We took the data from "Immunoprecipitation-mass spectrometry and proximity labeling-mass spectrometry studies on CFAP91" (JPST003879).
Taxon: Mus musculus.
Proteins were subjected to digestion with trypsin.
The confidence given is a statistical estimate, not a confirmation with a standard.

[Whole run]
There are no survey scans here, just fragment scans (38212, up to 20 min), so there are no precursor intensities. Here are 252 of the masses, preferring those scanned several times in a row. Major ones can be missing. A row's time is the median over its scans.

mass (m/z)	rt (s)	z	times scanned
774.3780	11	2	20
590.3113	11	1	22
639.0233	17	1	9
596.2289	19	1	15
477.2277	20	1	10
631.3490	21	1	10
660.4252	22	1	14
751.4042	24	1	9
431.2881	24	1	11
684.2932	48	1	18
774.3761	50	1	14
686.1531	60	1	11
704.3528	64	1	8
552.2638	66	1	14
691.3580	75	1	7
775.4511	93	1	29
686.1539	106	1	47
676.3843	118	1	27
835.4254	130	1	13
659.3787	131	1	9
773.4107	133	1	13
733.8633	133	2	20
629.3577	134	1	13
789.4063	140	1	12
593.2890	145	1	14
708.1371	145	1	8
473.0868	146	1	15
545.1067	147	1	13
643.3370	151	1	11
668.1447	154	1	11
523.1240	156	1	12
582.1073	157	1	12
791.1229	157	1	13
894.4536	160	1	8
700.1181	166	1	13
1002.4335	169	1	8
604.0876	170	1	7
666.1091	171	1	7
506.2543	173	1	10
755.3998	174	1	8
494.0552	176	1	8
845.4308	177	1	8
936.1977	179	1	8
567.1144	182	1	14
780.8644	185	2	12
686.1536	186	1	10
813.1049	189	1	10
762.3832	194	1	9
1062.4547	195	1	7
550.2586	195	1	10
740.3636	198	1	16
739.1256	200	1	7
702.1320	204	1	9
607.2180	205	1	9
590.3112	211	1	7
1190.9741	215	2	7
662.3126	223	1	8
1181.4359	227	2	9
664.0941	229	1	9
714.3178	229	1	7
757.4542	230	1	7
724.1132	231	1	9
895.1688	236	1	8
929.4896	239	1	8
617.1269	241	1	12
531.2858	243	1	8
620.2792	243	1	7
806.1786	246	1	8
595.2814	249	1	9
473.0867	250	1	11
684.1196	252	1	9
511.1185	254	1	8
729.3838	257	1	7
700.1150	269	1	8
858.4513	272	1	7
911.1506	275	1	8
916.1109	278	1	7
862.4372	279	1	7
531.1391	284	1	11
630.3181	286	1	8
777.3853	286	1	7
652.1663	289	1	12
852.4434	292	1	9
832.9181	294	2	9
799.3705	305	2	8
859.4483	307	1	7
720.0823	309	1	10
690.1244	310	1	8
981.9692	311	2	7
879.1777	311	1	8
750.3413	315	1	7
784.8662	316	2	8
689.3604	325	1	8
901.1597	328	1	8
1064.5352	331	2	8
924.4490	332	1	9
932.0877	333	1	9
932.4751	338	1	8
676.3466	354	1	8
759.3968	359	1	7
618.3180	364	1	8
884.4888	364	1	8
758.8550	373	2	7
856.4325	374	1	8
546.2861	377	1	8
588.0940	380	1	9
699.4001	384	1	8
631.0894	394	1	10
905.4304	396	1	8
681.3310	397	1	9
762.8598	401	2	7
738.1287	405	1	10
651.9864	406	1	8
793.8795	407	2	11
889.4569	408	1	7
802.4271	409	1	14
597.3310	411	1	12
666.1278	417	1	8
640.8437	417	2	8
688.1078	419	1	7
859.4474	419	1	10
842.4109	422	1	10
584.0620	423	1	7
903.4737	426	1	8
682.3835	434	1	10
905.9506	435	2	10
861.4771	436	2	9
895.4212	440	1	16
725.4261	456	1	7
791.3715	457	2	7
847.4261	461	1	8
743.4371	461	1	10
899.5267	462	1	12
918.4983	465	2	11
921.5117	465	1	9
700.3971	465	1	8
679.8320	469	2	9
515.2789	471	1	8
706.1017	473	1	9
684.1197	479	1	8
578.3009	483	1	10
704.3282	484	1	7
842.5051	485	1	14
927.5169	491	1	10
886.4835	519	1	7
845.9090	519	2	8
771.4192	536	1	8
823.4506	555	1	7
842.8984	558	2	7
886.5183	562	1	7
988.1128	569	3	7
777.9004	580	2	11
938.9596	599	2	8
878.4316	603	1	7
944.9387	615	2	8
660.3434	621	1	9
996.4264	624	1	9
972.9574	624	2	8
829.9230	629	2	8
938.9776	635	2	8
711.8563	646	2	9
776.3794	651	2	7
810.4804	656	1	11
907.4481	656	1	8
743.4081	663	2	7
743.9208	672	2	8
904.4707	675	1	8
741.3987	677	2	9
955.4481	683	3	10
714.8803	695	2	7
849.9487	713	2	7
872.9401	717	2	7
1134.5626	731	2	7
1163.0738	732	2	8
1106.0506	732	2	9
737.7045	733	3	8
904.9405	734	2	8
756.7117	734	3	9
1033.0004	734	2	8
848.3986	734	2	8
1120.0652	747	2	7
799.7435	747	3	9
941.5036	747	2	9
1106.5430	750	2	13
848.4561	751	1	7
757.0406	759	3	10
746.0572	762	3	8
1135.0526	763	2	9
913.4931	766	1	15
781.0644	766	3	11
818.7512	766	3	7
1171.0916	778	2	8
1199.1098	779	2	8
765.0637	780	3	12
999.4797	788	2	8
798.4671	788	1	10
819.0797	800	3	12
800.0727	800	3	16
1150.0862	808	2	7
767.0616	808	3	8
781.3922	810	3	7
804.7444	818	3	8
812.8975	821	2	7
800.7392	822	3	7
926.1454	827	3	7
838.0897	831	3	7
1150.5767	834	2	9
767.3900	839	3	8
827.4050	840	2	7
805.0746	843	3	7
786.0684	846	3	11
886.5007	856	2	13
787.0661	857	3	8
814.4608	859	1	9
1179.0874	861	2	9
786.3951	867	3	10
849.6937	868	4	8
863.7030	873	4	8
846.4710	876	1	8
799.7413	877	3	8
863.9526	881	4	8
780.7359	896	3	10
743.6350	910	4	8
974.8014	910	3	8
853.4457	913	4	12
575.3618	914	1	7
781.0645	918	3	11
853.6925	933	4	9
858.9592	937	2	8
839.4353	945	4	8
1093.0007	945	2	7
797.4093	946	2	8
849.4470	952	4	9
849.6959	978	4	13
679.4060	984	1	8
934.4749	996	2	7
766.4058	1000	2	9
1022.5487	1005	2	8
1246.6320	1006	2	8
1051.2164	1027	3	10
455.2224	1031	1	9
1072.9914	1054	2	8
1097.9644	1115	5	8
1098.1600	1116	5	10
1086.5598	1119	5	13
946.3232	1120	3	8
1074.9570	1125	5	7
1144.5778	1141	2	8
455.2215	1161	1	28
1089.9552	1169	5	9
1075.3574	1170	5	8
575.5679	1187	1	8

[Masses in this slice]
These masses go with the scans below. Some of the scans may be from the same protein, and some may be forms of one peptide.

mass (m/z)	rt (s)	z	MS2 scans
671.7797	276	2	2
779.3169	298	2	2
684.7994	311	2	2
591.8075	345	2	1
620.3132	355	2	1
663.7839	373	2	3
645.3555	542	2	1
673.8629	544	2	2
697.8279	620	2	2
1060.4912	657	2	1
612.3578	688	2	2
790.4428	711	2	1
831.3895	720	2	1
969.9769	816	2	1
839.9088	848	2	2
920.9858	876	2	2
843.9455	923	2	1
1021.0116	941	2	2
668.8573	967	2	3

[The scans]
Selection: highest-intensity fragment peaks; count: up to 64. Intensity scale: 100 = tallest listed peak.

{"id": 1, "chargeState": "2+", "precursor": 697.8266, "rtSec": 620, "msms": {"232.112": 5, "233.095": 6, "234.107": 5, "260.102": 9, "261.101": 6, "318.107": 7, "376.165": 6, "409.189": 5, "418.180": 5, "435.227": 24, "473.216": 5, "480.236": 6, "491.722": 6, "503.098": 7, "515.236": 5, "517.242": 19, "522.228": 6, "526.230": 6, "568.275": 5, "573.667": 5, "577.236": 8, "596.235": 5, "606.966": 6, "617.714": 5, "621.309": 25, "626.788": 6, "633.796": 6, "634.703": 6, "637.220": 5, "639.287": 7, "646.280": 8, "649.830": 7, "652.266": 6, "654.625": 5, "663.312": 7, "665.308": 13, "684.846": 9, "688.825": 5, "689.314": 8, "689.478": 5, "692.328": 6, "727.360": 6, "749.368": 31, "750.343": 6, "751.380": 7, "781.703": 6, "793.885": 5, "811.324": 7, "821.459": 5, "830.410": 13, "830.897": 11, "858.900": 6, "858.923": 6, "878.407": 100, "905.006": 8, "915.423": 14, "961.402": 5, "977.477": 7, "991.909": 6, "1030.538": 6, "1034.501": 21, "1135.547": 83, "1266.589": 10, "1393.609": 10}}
Best match: [+57.0215]-AMTGVEQWPYR (85%); or something else (15%)
Peak labels: 232.112 -> a2 | 233.095 -> int(MT) | 260.102 -> b2 | 418.180 -> b4 | 435.227 -> y3 | 480.236 -> y7-18^2 | 517.242 -> b5 | 568.275 -> y9^2 | 621.309 -> y4 | 633.796 -> y10^2 | 646.280 -> b6 | 688.825 -> precursor-18^2 | 689.314 -> precursor-17^2 | 749.368 -> y5 | 878.407 -> y6 | 977.477 -> y7 | 1034.501 -> y8 | 1135.547 -> y9 | 1266.589 -> y10

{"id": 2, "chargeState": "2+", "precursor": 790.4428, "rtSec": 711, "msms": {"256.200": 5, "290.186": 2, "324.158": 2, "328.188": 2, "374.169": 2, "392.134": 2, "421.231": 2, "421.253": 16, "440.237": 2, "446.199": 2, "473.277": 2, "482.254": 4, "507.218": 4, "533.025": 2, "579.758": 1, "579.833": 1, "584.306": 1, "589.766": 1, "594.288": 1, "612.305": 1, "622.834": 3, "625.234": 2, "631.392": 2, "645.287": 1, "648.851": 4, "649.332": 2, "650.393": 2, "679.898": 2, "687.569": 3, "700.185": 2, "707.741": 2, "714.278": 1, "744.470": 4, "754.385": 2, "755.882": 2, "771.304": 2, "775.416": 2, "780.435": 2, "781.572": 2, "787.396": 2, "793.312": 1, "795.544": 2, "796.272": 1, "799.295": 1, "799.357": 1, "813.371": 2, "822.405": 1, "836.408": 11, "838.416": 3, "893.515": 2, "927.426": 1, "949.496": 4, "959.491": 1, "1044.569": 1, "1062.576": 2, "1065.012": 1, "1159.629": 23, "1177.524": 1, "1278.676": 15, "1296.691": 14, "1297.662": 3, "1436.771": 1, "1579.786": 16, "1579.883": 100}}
Best match: [+57.0215]-LLHPIIPEQSTFK (70%); or something else (30%)
Peak labels: 256.200 -> a2 | 421.253 -> b3 | 482.254 -> y4 | 631.392 -> b5 | 648.851 -> y11^2 | 744.470 -> b6 | 836.408 -> y7 | 949.496 -> y8 | 1044.569 -> y9-18 | 1062.576 -> y9 | 1159.629 -> y10 | 1278.676 -> y11-18 | 1296.691 -> y11 | 1579.883 -> precursor

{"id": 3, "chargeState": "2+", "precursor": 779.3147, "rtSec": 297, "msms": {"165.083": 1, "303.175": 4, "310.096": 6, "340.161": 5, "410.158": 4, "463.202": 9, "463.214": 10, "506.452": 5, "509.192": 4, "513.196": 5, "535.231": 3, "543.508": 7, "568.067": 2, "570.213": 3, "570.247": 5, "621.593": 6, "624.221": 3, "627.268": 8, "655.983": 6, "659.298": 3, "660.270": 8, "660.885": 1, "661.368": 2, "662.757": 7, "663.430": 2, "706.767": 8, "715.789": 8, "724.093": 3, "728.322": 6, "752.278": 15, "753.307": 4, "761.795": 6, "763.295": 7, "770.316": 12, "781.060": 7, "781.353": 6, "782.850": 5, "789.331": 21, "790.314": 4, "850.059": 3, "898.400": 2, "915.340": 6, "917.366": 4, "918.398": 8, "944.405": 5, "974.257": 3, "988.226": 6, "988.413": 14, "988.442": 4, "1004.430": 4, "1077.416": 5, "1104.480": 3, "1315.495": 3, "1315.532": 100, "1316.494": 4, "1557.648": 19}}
Best match: QNPDDAQYYC[+57.0215]QR (99%)
Peak labels: 303.175 -> y2 | 340.161 -> b3 | 570.213 -> b5 | 624.221 -> b6-17 | 752.278 -> b7-17 | 770.316 -> precursor-18^2 | 789.331 -> y5 | 915.340 -> b8-17 | 1077.416 -> b9-18 | 1315.532 -> y10

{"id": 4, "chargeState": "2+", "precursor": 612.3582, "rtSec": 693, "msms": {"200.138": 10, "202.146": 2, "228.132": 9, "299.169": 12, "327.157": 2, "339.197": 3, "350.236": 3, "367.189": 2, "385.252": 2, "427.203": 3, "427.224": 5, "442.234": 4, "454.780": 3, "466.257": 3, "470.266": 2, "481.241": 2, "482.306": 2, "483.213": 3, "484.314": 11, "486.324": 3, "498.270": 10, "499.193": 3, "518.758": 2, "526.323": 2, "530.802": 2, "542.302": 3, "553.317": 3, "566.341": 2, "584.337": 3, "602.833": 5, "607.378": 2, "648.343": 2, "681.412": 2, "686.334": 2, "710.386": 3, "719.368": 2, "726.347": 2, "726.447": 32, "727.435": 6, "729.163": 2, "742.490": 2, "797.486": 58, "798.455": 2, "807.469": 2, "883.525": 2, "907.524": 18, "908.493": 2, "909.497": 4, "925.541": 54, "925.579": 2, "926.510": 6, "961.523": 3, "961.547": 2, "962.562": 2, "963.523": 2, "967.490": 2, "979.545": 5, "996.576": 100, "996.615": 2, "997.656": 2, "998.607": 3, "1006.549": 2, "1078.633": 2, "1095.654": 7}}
Best match: [+57.0215]-AVAQALEVIPR (85%); or something else (15%)
Peak labels: 200.138 -> a2 | 228.132 -> b2 | 299.169 -> b3 | 385.252 -> y3 | 427.224 -> b4 | 470.266 -> a5 | 481.241 -> b5-17 | 484.314 -> y4 | 498.270 -> b5 | 726.447 -> y6 | 797.486 -> y7 | 907.524 -> y8-18 | 925.541 -> y8 | 979.545 -> y9-17 | 996.576 -> y9 | 1078.633 -> y10-17 | 1095.654 -> y10

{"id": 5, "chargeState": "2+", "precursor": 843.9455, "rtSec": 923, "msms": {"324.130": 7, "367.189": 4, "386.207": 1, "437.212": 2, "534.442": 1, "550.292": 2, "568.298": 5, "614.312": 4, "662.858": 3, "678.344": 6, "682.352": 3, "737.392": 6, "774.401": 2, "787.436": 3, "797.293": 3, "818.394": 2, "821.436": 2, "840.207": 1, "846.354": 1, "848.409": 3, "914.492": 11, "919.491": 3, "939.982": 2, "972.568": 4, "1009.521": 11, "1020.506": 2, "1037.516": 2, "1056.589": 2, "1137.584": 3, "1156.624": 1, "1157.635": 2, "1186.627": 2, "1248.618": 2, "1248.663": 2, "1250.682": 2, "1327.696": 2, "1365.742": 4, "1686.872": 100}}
Best match: [+57.0215]-HELLQPFNVLYEK (40%); or H[+57.0215]ELLQPFNVLYEK (25%); or HE[+57.0215]LLQPFNVLYEK (10%); or something else (25%)
The fragments leave the site open.
Peak labels (top candidate): 324.130 -> b2 | 437.212 -> b3 | 550.292 -> b4 | 568.298 -> b9^2 | 678.344 -> b5 | 1009.521 -> y8 | 1137.584 -> y9 | 1248.663 -> b10 | 1250.682 -> y10 | 1686.872 -> precursor

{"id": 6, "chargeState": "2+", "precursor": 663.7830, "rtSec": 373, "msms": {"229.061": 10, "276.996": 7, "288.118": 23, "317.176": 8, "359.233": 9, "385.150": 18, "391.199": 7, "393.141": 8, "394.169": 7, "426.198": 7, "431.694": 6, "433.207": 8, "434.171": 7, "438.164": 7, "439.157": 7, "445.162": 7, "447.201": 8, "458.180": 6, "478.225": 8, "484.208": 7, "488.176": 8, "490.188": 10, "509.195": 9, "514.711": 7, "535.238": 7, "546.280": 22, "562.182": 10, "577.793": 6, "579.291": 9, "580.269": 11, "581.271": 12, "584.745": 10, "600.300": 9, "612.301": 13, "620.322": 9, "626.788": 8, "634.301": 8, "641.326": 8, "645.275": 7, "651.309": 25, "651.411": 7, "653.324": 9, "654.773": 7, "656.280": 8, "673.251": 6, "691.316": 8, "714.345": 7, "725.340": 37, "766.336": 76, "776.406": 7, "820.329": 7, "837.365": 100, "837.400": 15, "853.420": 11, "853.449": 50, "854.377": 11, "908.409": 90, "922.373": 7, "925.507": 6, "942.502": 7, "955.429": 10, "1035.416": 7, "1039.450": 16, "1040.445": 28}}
Best match: SAEMAADAGDNFK (99%)
Peak labels: 288.118 -> b3 | 391.199 -> y3-17 | 580.269 -> y5 | 584.745 -> y11^2 | 651.309 -> y6 | 654.773 -> precursor-18^2 | 766.336 -> y7 | 837.365 -> y8 | 908.409 -> y9 | 1039.450 -> y10

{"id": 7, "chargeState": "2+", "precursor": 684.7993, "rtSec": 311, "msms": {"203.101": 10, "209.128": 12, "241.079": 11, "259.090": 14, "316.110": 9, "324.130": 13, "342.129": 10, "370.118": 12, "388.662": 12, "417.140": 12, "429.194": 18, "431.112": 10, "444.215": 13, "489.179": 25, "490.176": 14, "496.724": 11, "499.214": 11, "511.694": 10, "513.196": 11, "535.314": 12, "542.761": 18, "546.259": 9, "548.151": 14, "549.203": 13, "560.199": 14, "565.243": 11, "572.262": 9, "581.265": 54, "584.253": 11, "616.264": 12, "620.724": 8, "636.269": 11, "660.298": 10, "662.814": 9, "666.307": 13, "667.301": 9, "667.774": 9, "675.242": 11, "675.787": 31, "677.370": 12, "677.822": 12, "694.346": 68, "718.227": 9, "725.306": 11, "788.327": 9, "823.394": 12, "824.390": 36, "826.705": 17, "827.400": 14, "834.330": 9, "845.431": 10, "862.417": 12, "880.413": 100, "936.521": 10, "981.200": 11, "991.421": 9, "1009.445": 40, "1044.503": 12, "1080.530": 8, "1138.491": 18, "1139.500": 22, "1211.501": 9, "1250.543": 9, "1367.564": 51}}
Best match: TEEEGEINYER (99%)
Peak labels: 203.101 -> a2 | 316.110 -> int(EEG) | 342.129 -> b3-18 | 429.194 -> int(EGEI) | 489.179 -> b4 | 581.265 -> y4 | 675.242 -> b6 | 675.787 -> precursor-18^2 | 694.346 -> y5 | 788.327 -> b7 | 823.394 -> y6 | 880.413 -> y7 | 1009.445 -> y8 | 1138.491 -> y9 | 1139.500 -> y9 iso1

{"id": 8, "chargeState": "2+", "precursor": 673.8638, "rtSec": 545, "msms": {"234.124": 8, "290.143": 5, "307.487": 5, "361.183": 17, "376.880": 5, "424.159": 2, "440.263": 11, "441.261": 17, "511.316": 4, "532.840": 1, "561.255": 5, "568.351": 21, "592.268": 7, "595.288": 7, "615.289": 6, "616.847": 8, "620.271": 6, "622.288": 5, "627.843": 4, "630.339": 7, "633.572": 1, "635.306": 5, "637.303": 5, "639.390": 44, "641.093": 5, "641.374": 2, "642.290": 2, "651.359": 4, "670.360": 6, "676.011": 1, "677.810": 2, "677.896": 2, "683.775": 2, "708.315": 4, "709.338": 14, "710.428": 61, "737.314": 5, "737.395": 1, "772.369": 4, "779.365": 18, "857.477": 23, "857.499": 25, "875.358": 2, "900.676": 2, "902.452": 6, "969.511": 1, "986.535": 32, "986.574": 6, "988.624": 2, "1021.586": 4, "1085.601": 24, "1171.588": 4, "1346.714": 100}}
Best match: [+57.0215]-GFVEFAAKPPAR (75%); or something else (25%)
Peak labels: 234.124 -> a2 | 361.183 -> b3 | 440.263 -> y4 | 568.351 -> y5 | 616.847 -> y11^2 | 637.303 -> b5 | 639.390 -> y6 | 710.428 -> y7 | 779.365 -> b7 | 857.499 -> y8 | 969.511 -> y9-17 | 986.535 -> y9 | 1085.601 -> y10 | 1346.714 -> precursor

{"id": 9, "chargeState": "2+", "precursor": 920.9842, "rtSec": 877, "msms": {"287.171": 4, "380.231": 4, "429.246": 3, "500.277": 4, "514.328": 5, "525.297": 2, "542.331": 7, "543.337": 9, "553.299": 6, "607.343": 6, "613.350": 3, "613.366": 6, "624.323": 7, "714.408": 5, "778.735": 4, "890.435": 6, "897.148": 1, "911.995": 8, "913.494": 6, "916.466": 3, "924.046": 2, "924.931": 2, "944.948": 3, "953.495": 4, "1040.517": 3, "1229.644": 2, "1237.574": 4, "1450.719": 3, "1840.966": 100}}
Best match: LPFALATSSETVTFQTK (90%)
Peak labels: 429.246 -> b4 | 542.331 -> b5 | 613.366 -> b6 | 624.323 -> y5 | 714.408 -> b7 | 953.495 -> y8 | 1040.517 -> y9

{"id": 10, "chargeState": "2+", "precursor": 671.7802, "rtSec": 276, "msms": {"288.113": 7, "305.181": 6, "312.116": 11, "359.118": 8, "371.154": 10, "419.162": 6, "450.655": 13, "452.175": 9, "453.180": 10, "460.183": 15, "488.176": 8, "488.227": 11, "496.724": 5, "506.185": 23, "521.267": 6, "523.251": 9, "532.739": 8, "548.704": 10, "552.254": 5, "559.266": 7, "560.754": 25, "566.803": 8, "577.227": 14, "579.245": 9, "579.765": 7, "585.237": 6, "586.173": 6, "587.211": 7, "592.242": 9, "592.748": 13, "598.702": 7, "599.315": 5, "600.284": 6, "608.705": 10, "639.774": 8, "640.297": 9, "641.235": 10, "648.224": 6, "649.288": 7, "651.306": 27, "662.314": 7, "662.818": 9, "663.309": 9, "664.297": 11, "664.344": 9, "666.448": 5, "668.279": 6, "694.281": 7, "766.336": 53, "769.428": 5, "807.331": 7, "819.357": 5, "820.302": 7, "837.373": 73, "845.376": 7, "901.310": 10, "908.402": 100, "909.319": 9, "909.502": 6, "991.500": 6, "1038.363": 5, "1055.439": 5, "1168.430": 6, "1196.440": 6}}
Against scan 6, the neutral mass is about 15.99 Da heavier. The peaks in common include scan 6's b3, y6, y7, y8 and y9. Shifted by that mass, divided by the ion's charge: that scan's y10 to 1055.439, y11^2 to 592.748.
Best match: SAEM[+15.9949]AADAGDNFK (99%)
Peak labels: 288.113 -> b3 | 359.118 -> int(DAGD) | 371.154 -> b4-64 | 488.176 -> b5-18 | 506.185 -> b5 | 523.251 -> y4 | 577.227 -> b6 | 592.748 -> y11^2 | 651.306 -> y6 | 766.336 -> y7 | 819.357 -> y8-18 | 820.302 -> b9 | 837.373 -> y8 | 908.402 -> y9 | 1055.439 -> y10 | 1196.440 -> b12

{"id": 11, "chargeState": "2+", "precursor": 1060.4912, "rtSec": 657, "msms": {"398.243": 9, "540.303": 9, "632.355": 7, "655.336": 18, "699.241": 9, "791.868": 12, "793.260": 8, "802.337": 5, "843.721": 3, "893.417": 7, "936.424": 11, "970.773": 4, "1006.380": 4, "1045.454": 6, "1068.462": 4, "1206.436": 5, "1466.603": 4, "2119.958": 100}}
Best match: ALAAAAADPESSESGC[+57.0215]SLAWR (60%); or something else (40%)
Peak labels: 398.243 -> b5 | 632.355 -> y5 | 655.336 -> b8 | 936.424 -> y8 | 2119.958 -> precursor

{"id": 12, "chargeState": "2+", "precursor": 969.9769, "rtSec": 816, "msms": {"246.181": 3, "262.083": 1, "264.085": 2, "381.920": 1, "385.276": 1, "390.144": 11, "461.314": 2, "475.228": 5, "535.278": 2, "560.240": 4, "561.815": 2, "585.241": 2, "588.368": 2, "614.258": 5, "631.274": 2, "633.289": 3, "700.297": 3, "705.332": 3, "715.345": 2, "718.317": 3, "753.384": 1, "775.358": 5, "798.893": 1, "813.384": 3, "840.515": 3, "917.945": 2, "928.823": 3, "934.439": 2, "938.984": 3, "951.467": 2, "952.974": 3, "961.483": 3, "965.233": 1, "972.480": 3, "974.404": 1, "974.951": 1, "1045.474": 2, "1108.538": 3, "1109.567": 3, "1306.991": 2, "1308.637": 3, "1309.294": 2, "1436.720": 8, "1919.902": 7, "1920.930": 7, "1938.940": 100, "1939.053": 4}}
Best match: NM[+15.9949]QIGASLFDEEGATIVK (99%)
Peak labels: 246.181 -> y2 | 262.083 -> b2 | 390.144 -> b3 | 560.240 -> b5 | 588.368 -> y6 | 614.258 -> b6-17 | 700.297 -> b7-18 | 718.317 -> b7 | 813.384 -> b8-18 | 961.483 -> y9 | 1108.538 -> y10 | 1436.720 -> y14 | 1938.940 -> precursor

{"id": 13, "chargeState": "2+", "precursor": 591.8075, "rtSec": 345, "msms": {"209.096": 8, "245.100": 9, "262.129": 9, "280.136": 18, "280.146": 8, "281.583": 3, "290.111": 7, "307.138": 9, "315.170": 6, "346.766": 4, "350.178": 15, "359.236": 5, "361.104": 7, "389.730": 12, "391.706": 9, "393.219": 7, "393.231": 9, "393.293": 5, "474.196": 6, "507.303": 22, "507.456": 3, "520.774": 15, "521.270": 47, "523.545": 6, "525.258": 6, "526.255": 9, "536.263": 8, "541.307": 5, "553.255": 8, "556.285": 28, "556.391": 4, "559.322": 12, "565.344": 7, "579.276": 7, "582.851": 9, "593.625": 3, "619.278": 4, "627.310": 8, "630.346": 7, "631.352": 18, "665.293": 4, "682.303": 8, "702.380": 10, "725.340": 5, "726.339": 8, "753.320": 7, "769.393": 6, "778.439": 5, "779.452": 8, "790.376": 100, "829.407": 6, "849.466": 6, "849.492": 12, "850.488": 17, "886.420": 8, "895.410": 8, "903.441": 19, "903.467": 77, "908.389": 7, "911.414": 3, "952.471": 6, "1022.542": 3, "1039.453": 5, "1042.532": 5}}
Best match: AAHLC[+57.0215]AEAALR (99%)
Peak labels: 262.129 -> b3-18 | 280.136 -> b3 | 359.236 -> y3 | 393.219 -> b4 | 474.196 -> int(LC[+57.0215]AE) | 520.774 -> y9^2 | 525.258 -> a5 | 541.307 -> y5-18 | 553.255 -> b5 | 556.285 -> y10^2 | 559.322 -> y5 | 630.346 -> y6 | 753.320 -> b7 | 790.376 -> y7 | 895.410 -> b9 | 903.467 -> y8

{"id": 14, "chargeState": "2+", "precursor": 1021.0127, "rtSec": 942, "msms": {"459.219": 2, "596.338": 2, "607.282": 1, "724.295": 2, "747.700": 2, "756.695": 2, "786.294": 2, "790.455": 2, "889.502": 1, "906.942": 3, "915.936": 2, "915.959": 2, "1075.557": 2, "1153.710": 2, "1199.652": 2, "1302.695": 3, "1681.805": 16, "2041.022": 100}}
Best match: IVFPVDFVTGDKFDENAK (60%); or something else (40%)
Peak labels: 1681.805 -> y15 | 2041.022 -> precursor

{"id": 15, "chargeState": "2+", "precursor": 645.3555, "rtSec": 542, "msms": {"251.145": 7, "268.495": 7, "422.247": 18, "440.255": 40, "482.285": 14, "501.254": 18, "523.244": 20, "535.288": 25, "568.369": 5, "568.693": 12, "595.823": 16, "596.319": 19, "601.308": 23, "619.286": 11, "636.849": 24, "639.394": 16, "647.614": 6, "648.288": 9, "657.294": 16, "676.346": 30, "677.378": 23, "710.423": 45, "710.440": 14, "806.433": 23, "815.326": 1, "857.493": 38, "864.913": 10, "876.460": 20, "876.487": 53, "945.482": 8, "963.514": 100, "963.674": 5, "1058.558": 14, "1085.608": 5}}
Best match: GFVEFAAKPPAR (90%)
Peak labels: 422.247 -> y4-18 | 440.255 -> y4 | 636.849 -> precursor-17^2 | 639.394 -> y6 | 710.423 -> y7 | 857.493 -> y8 | 1085.608 -> y10

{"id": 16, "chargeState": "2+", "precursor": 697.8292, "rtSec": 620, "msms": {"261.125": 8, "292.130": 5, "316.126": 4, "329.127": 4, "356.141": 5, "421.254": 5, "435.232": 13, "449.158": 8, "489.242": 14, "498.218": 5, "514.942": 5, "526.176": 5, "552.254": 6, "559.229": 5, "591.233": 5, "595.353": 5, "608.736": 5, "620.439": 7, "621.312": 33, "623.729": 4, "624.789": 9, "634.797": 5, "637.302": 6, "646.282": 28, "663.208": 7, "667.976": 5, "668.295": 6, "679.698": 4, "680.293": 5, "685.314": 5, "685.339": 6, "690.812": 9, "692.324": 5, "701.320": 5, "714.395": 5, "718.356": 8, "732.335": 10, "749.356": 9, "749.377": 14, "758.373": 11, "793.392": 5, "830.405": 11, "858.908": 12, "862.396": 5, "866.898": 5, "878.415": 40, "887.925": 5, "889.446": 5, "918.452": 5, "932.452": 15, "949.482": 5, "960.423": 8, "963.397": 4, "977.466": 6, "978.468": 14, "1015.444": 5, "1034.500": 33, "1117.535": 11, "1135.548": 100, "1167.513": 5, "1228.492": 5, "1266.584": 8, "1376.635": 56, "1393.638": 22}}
The same precursor as scan 1 and at about the same time. Recurring here: scan 1's y3, y4, y5, y6, y7, y8, y9 and y10.
Best match: [+57.0215]-AMTGVEQWPYR (80%); or something else (20%)
Peak labels: 435.232 -> y3 | 489.242 -> y7^2 | 621.312 -> y4 | 624.789 -> y10-18^2 | 646.282 -> b6 | 732.335 -> y5-17 | 749.377 -> y5 | 878.415 -> y6 | 960.423 -> b8 | 977.466 -> y7 | 1034.500 -> y8 | 1117.535 -> y9-18 | 1135.548 -> y9 | 1266.584 -> y10

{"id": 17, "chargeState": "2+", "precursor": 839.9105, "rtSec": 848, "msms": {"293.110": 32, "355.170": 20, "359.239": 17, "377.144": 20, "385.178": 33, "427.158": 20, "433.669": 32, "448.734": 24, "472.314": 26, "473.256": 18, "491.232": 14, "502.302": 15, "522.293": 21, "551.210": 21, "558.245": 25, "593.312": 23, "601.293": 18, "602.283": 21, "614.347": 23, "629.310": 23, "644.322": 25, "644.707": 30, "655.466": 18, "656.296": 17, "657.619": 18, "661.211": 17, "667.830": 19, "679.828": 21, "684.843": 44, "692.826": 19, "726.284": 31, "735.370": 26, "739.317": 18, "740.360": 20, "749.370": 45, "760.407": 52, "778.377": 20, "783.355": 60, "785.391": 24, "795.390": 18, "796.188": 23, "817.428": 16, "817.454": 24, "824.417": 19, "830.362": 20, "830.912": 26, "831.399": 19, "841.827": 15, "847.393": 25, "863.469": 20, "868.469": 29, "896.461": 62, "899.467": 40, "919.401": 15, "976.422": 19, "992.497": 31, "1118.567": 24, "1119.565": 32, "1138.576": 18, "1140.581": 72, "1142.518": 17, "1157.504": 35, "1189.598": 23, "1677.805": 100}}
Best match: DFNLAQETC[+57.0215]QLAIR (75%); or IISAHPNYPFLDEY (10%)
More than one sequence is compatible with the scan.
Peak labels (top candidate): 359.239 -> y3 | 377.144 -> b3 | 760.407 -> y6 | 830.912 -> precursor-18^2 | 831.399 -> precursor-17^2 | 919.401 -> b8 | 1118.567 -> y9 | 1119.565 -> y9 iso1 | 1189.598 -> y10

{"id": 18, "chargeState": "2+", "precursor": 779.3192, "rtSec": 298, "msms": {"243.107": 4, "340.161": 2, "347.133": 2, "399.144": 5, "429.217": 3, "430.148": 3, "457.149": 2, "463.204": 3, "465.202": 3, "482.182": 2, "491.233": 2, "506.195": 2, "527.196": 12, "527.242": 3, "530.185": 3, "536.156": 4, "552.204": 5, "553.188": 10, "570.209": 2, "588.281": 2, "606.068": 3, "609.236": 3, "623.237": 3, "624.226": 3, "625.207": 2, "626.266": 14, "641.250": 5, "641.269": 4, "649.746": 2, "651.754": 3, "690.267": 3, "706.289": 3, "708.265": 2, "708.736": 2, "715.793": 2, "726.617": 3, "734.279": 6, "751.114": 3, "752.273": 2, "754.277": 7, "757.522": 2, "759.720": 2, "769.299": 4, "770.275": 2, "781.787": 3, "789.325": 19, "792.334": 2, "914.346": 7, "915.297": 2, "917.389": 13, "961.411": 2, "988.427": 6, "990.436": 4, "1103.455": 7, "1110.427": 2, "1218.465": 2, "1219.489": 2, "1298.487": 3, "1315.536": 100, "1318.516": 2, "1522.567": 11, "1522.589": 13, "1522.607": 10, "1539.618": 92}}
Same precursor as scan 3 and at about the same time. Shared peaks include scan 3's b3, b5, y5 and y10.
Best match: QNPDDAQYYC[+57.0215]QR (99%)
Peak labels: 243.107 -> b2 | 340.161 -> b3 | 463.204 -> y3 | 552.204 -> b5-18 | 553.188 -> b5-17 | 570.209 -> b5 | 609.236 -> y4-17 | 623.237 -> b6-18 | 624.226 -> b6-17 | 626.266 -> y4 | 641.250 -> b6 | 649.746 -> y10-17^2 | 690.267 -> int(PDDAQY) | 706.289 -> y11-18^2 | 752.273 -> b7-17 | 769.299 -> b7 | 789.325 -> y5 | 914.346 -> b8-18 | 917.389 -> y6 | 988.427 -> y7 | 1103.455 -> y8 | 1218.465 -> y9 | 1298.487 -> y10-17 | 1315.536 -> y10

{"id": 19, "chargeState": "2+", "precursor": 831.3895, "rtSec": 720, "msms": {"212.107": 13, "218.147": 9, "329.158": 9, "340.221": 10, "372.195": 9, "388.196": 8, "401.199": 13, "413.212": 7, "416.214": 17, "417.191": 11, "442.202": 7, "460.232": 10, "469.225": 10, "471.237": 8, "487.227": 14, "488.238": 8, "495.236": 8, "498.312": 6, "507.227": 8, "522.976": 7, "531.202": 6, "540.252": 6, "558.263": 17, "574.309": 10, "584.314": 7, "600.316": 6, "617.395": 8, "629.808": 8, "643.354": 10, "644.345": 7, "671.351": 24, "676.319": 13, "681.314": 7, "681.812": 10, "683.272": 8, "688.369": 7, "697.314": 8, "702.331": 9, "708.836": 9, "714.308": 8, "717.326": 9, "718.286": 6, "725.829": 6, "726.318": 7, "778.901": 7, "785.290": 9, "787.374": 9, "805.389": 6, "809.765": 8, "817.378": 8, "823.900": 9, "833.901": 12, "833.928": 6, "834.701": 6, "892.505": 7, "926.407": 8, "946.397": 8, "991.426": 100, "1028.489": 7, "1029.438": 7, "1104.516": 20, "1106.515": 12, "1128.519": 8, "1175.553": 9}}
Best match: ASAAWALC[+57.0215]PC[+57.0215]IENAK (90%)
Peak labels: 218.147 -> y2 | 329.158 -> int(AAW) | 469.225 -> b5-18 | 487.227 -> b5 | 531.202 -> int(LC[+57.0215]PC[+57.0215]) | 540.252 -> b6-18 | 558.263 -> b6 | 574.309 -> y5 | 643.354 -> a7 | 671.351 -> b7 | 681.314 -> y11^2 | 681.812 -> y11^2 iso1 | 717.326 -> y6-17 | 787.374 -> y14-17^2 | 991.426 -> y8 | 1104.516 -> y9 | 1175.553 -> y10

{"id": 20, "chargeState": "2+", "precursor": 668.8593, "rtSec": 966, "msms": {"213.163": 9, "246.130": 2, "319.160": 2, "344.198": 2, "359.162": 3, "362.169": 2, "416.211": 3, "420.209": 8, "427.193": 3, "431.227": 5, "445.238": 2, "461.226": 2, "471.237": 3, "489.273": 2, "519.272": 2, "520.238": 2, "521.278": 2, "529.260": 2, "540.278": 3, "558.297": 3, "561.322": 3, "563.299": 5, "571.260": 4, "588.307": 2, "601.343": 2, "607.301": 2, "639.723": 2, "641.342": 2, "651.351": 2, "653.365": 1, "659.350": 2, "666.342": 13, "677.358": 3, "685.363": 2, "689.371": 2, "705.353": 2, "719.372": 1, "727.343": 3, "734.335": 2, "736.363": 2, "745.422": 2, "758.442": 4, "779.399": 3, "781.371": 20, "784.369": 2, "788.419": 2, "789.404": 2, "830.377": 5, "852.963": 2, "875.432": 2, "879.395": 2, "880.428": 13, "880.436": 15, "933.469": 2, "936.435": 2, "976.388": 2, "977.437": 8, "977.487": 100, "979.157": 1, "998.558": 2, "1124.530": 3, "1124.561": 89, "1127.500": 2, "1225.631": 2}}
Best match: IVFPVDFVTGDK (99%)
Peak labels: 213.163 -> b2 | 319.160 -> y3 | 344.198 -> int(VFP) | 362.169 -> int(VDF) | 420.209 -> y4 | 519.272 -> y5 | 653.365 -> b6-18 | 666.342 -> y6 | 781.371 -> y7 | 880.436 -> y8 | 977.487 -> y9 | 1124.561 -> y10

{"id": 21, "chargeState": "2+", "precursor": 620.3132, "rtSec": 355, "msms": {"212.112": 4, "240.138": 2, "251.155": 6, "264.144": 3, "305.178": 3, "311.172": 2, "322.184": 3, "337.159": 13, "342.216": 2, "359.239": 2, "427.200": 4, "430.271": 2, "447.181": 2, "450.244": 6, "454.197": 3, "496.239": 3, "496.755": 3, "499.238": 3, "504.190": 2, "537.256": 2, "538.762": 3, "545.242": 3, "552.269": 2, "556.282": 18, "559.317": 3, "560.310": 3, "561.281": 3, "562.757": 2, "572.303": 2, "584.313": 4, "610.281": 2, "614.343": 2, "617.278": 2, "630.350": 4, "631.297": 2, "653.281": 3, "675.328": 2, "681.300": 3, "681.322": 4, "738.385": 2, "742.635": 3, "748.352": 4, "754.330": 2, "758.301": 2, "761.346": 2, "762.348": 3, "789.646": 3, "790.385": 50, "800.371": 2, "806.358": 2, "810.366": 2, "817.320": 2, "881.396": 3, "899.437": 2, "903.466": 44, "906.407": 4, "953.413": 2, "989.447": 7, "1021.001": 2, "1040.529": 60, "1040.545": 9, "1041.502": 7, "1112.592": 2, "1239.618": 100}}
Compared with scan 13, the neutral mass is about 57.01 Da heavier. Recurring here: that scan's y3, y5, y6, y7, y8 and y10^2.
Best match: [+57.0215]-AAHLC[+57.0215]AEAALR (70%); or something else (30%)
Peak labels: 322.184 -> int(AHL) | 337.159 -> b3 | 342.216 -> y3-17 | 359.239 -> y3 | 430.271 -> y4 | 450.244 -> b4 | 556.282 -> y10^2 | 559.317 -> y5 | 610.281 -> b5 | 630.350 -> y6 | 681.322 -> b6 | 790.385 -> y7 | 810.366 -> b7 | 881.396 -> b8 | 903.466 -> y8 | 1040.529 -> y9 | 1239.618 -> precursor

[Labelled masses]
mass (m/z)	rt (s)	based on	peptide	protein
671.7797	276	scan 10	SAEM[+15.9949]AADAGDNFK	Actl7b
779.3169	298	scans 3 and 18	QNPDDAQYYC[+57.0215]QR	Sugt1
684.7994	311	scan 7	TEEEGEINYER	Odad2
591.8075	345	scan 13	AAHLC[+57.0215]AEAALR	Pa2g4
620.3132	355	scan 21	[+57.0215]-AAHLC[+57.0215]AEAALR (uncertain)	Pa2g4, if the peptide is right
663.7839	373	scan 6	SAEMAADAGDNFK	Actl7b
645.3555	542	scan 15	GFVEFAAKPPAR	Pspc1
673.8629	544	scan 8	[+57.0215]-GFVEFAAKPPAR (uncertain)	Pspc1, if the peptide is right
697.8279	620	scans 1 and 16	[+57.0215]-AMTGVEQWPYR	Cct3
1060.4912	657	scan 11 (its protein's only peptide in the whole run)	ALAAAAADPESSESGC[+57.0215]SLAWR (uncertain)	Slc27a3, if the peptide is right (rests on one peptide)
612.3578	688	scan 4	[+57.0215]-AVAQALEVIPR	Cct3
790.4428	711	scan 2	[+57.0215]-LLHPIIPEQSTFK (uncertain)	Sugt1, if the peptide is right
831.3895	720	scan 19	ASAAWALC[+57.0215]PC[+57.0215]IENAK	Odad2
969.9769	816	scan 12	NM[+15.9949]QIGASLFDEEGATIVK	Pgk2
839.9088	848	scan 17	DFNLAQETC[+57.0215]QLAIR (uncertain)	Odad2, if the peptide is right
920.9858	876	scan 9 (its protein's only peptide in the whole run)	LPFALATSSETVTFQTK	Pudp (rests on one peptide)
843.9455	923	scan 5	[+57.0215]-HELLQPFNVLYEK (only a guess)	Pa2g4, if the peptide is right
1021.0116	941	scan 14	IVFPVDFVTGDKFDENAK (uncertain)	Pgk2, if the peptide is right
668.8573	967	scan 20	IVFPVDFVTGDK	Pgk2

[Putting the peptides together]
- Scans 1 and 4: 2 peptides of T-complex protein 1 subunit gamma (Cct3, P80318). These scans cover residues 428-449 of its 545 residues. Scan 16 may belong here too.
- Scans 7 and 19: 2 peptides of Outer dynein arm-docking complex subunit 2 (Odad2, B2RY50). These scans cover residues 274-284 and 849-863 of its 1037 residues. Scan 17 may belong here too.
- Scans 12 and 20: 2 peptides of Phosphoglycerate kinase 2 (Pgk2, P09041). These scans cover residues 250-267 and 280-291 of its 417 residues. Scan 14 may belong here too.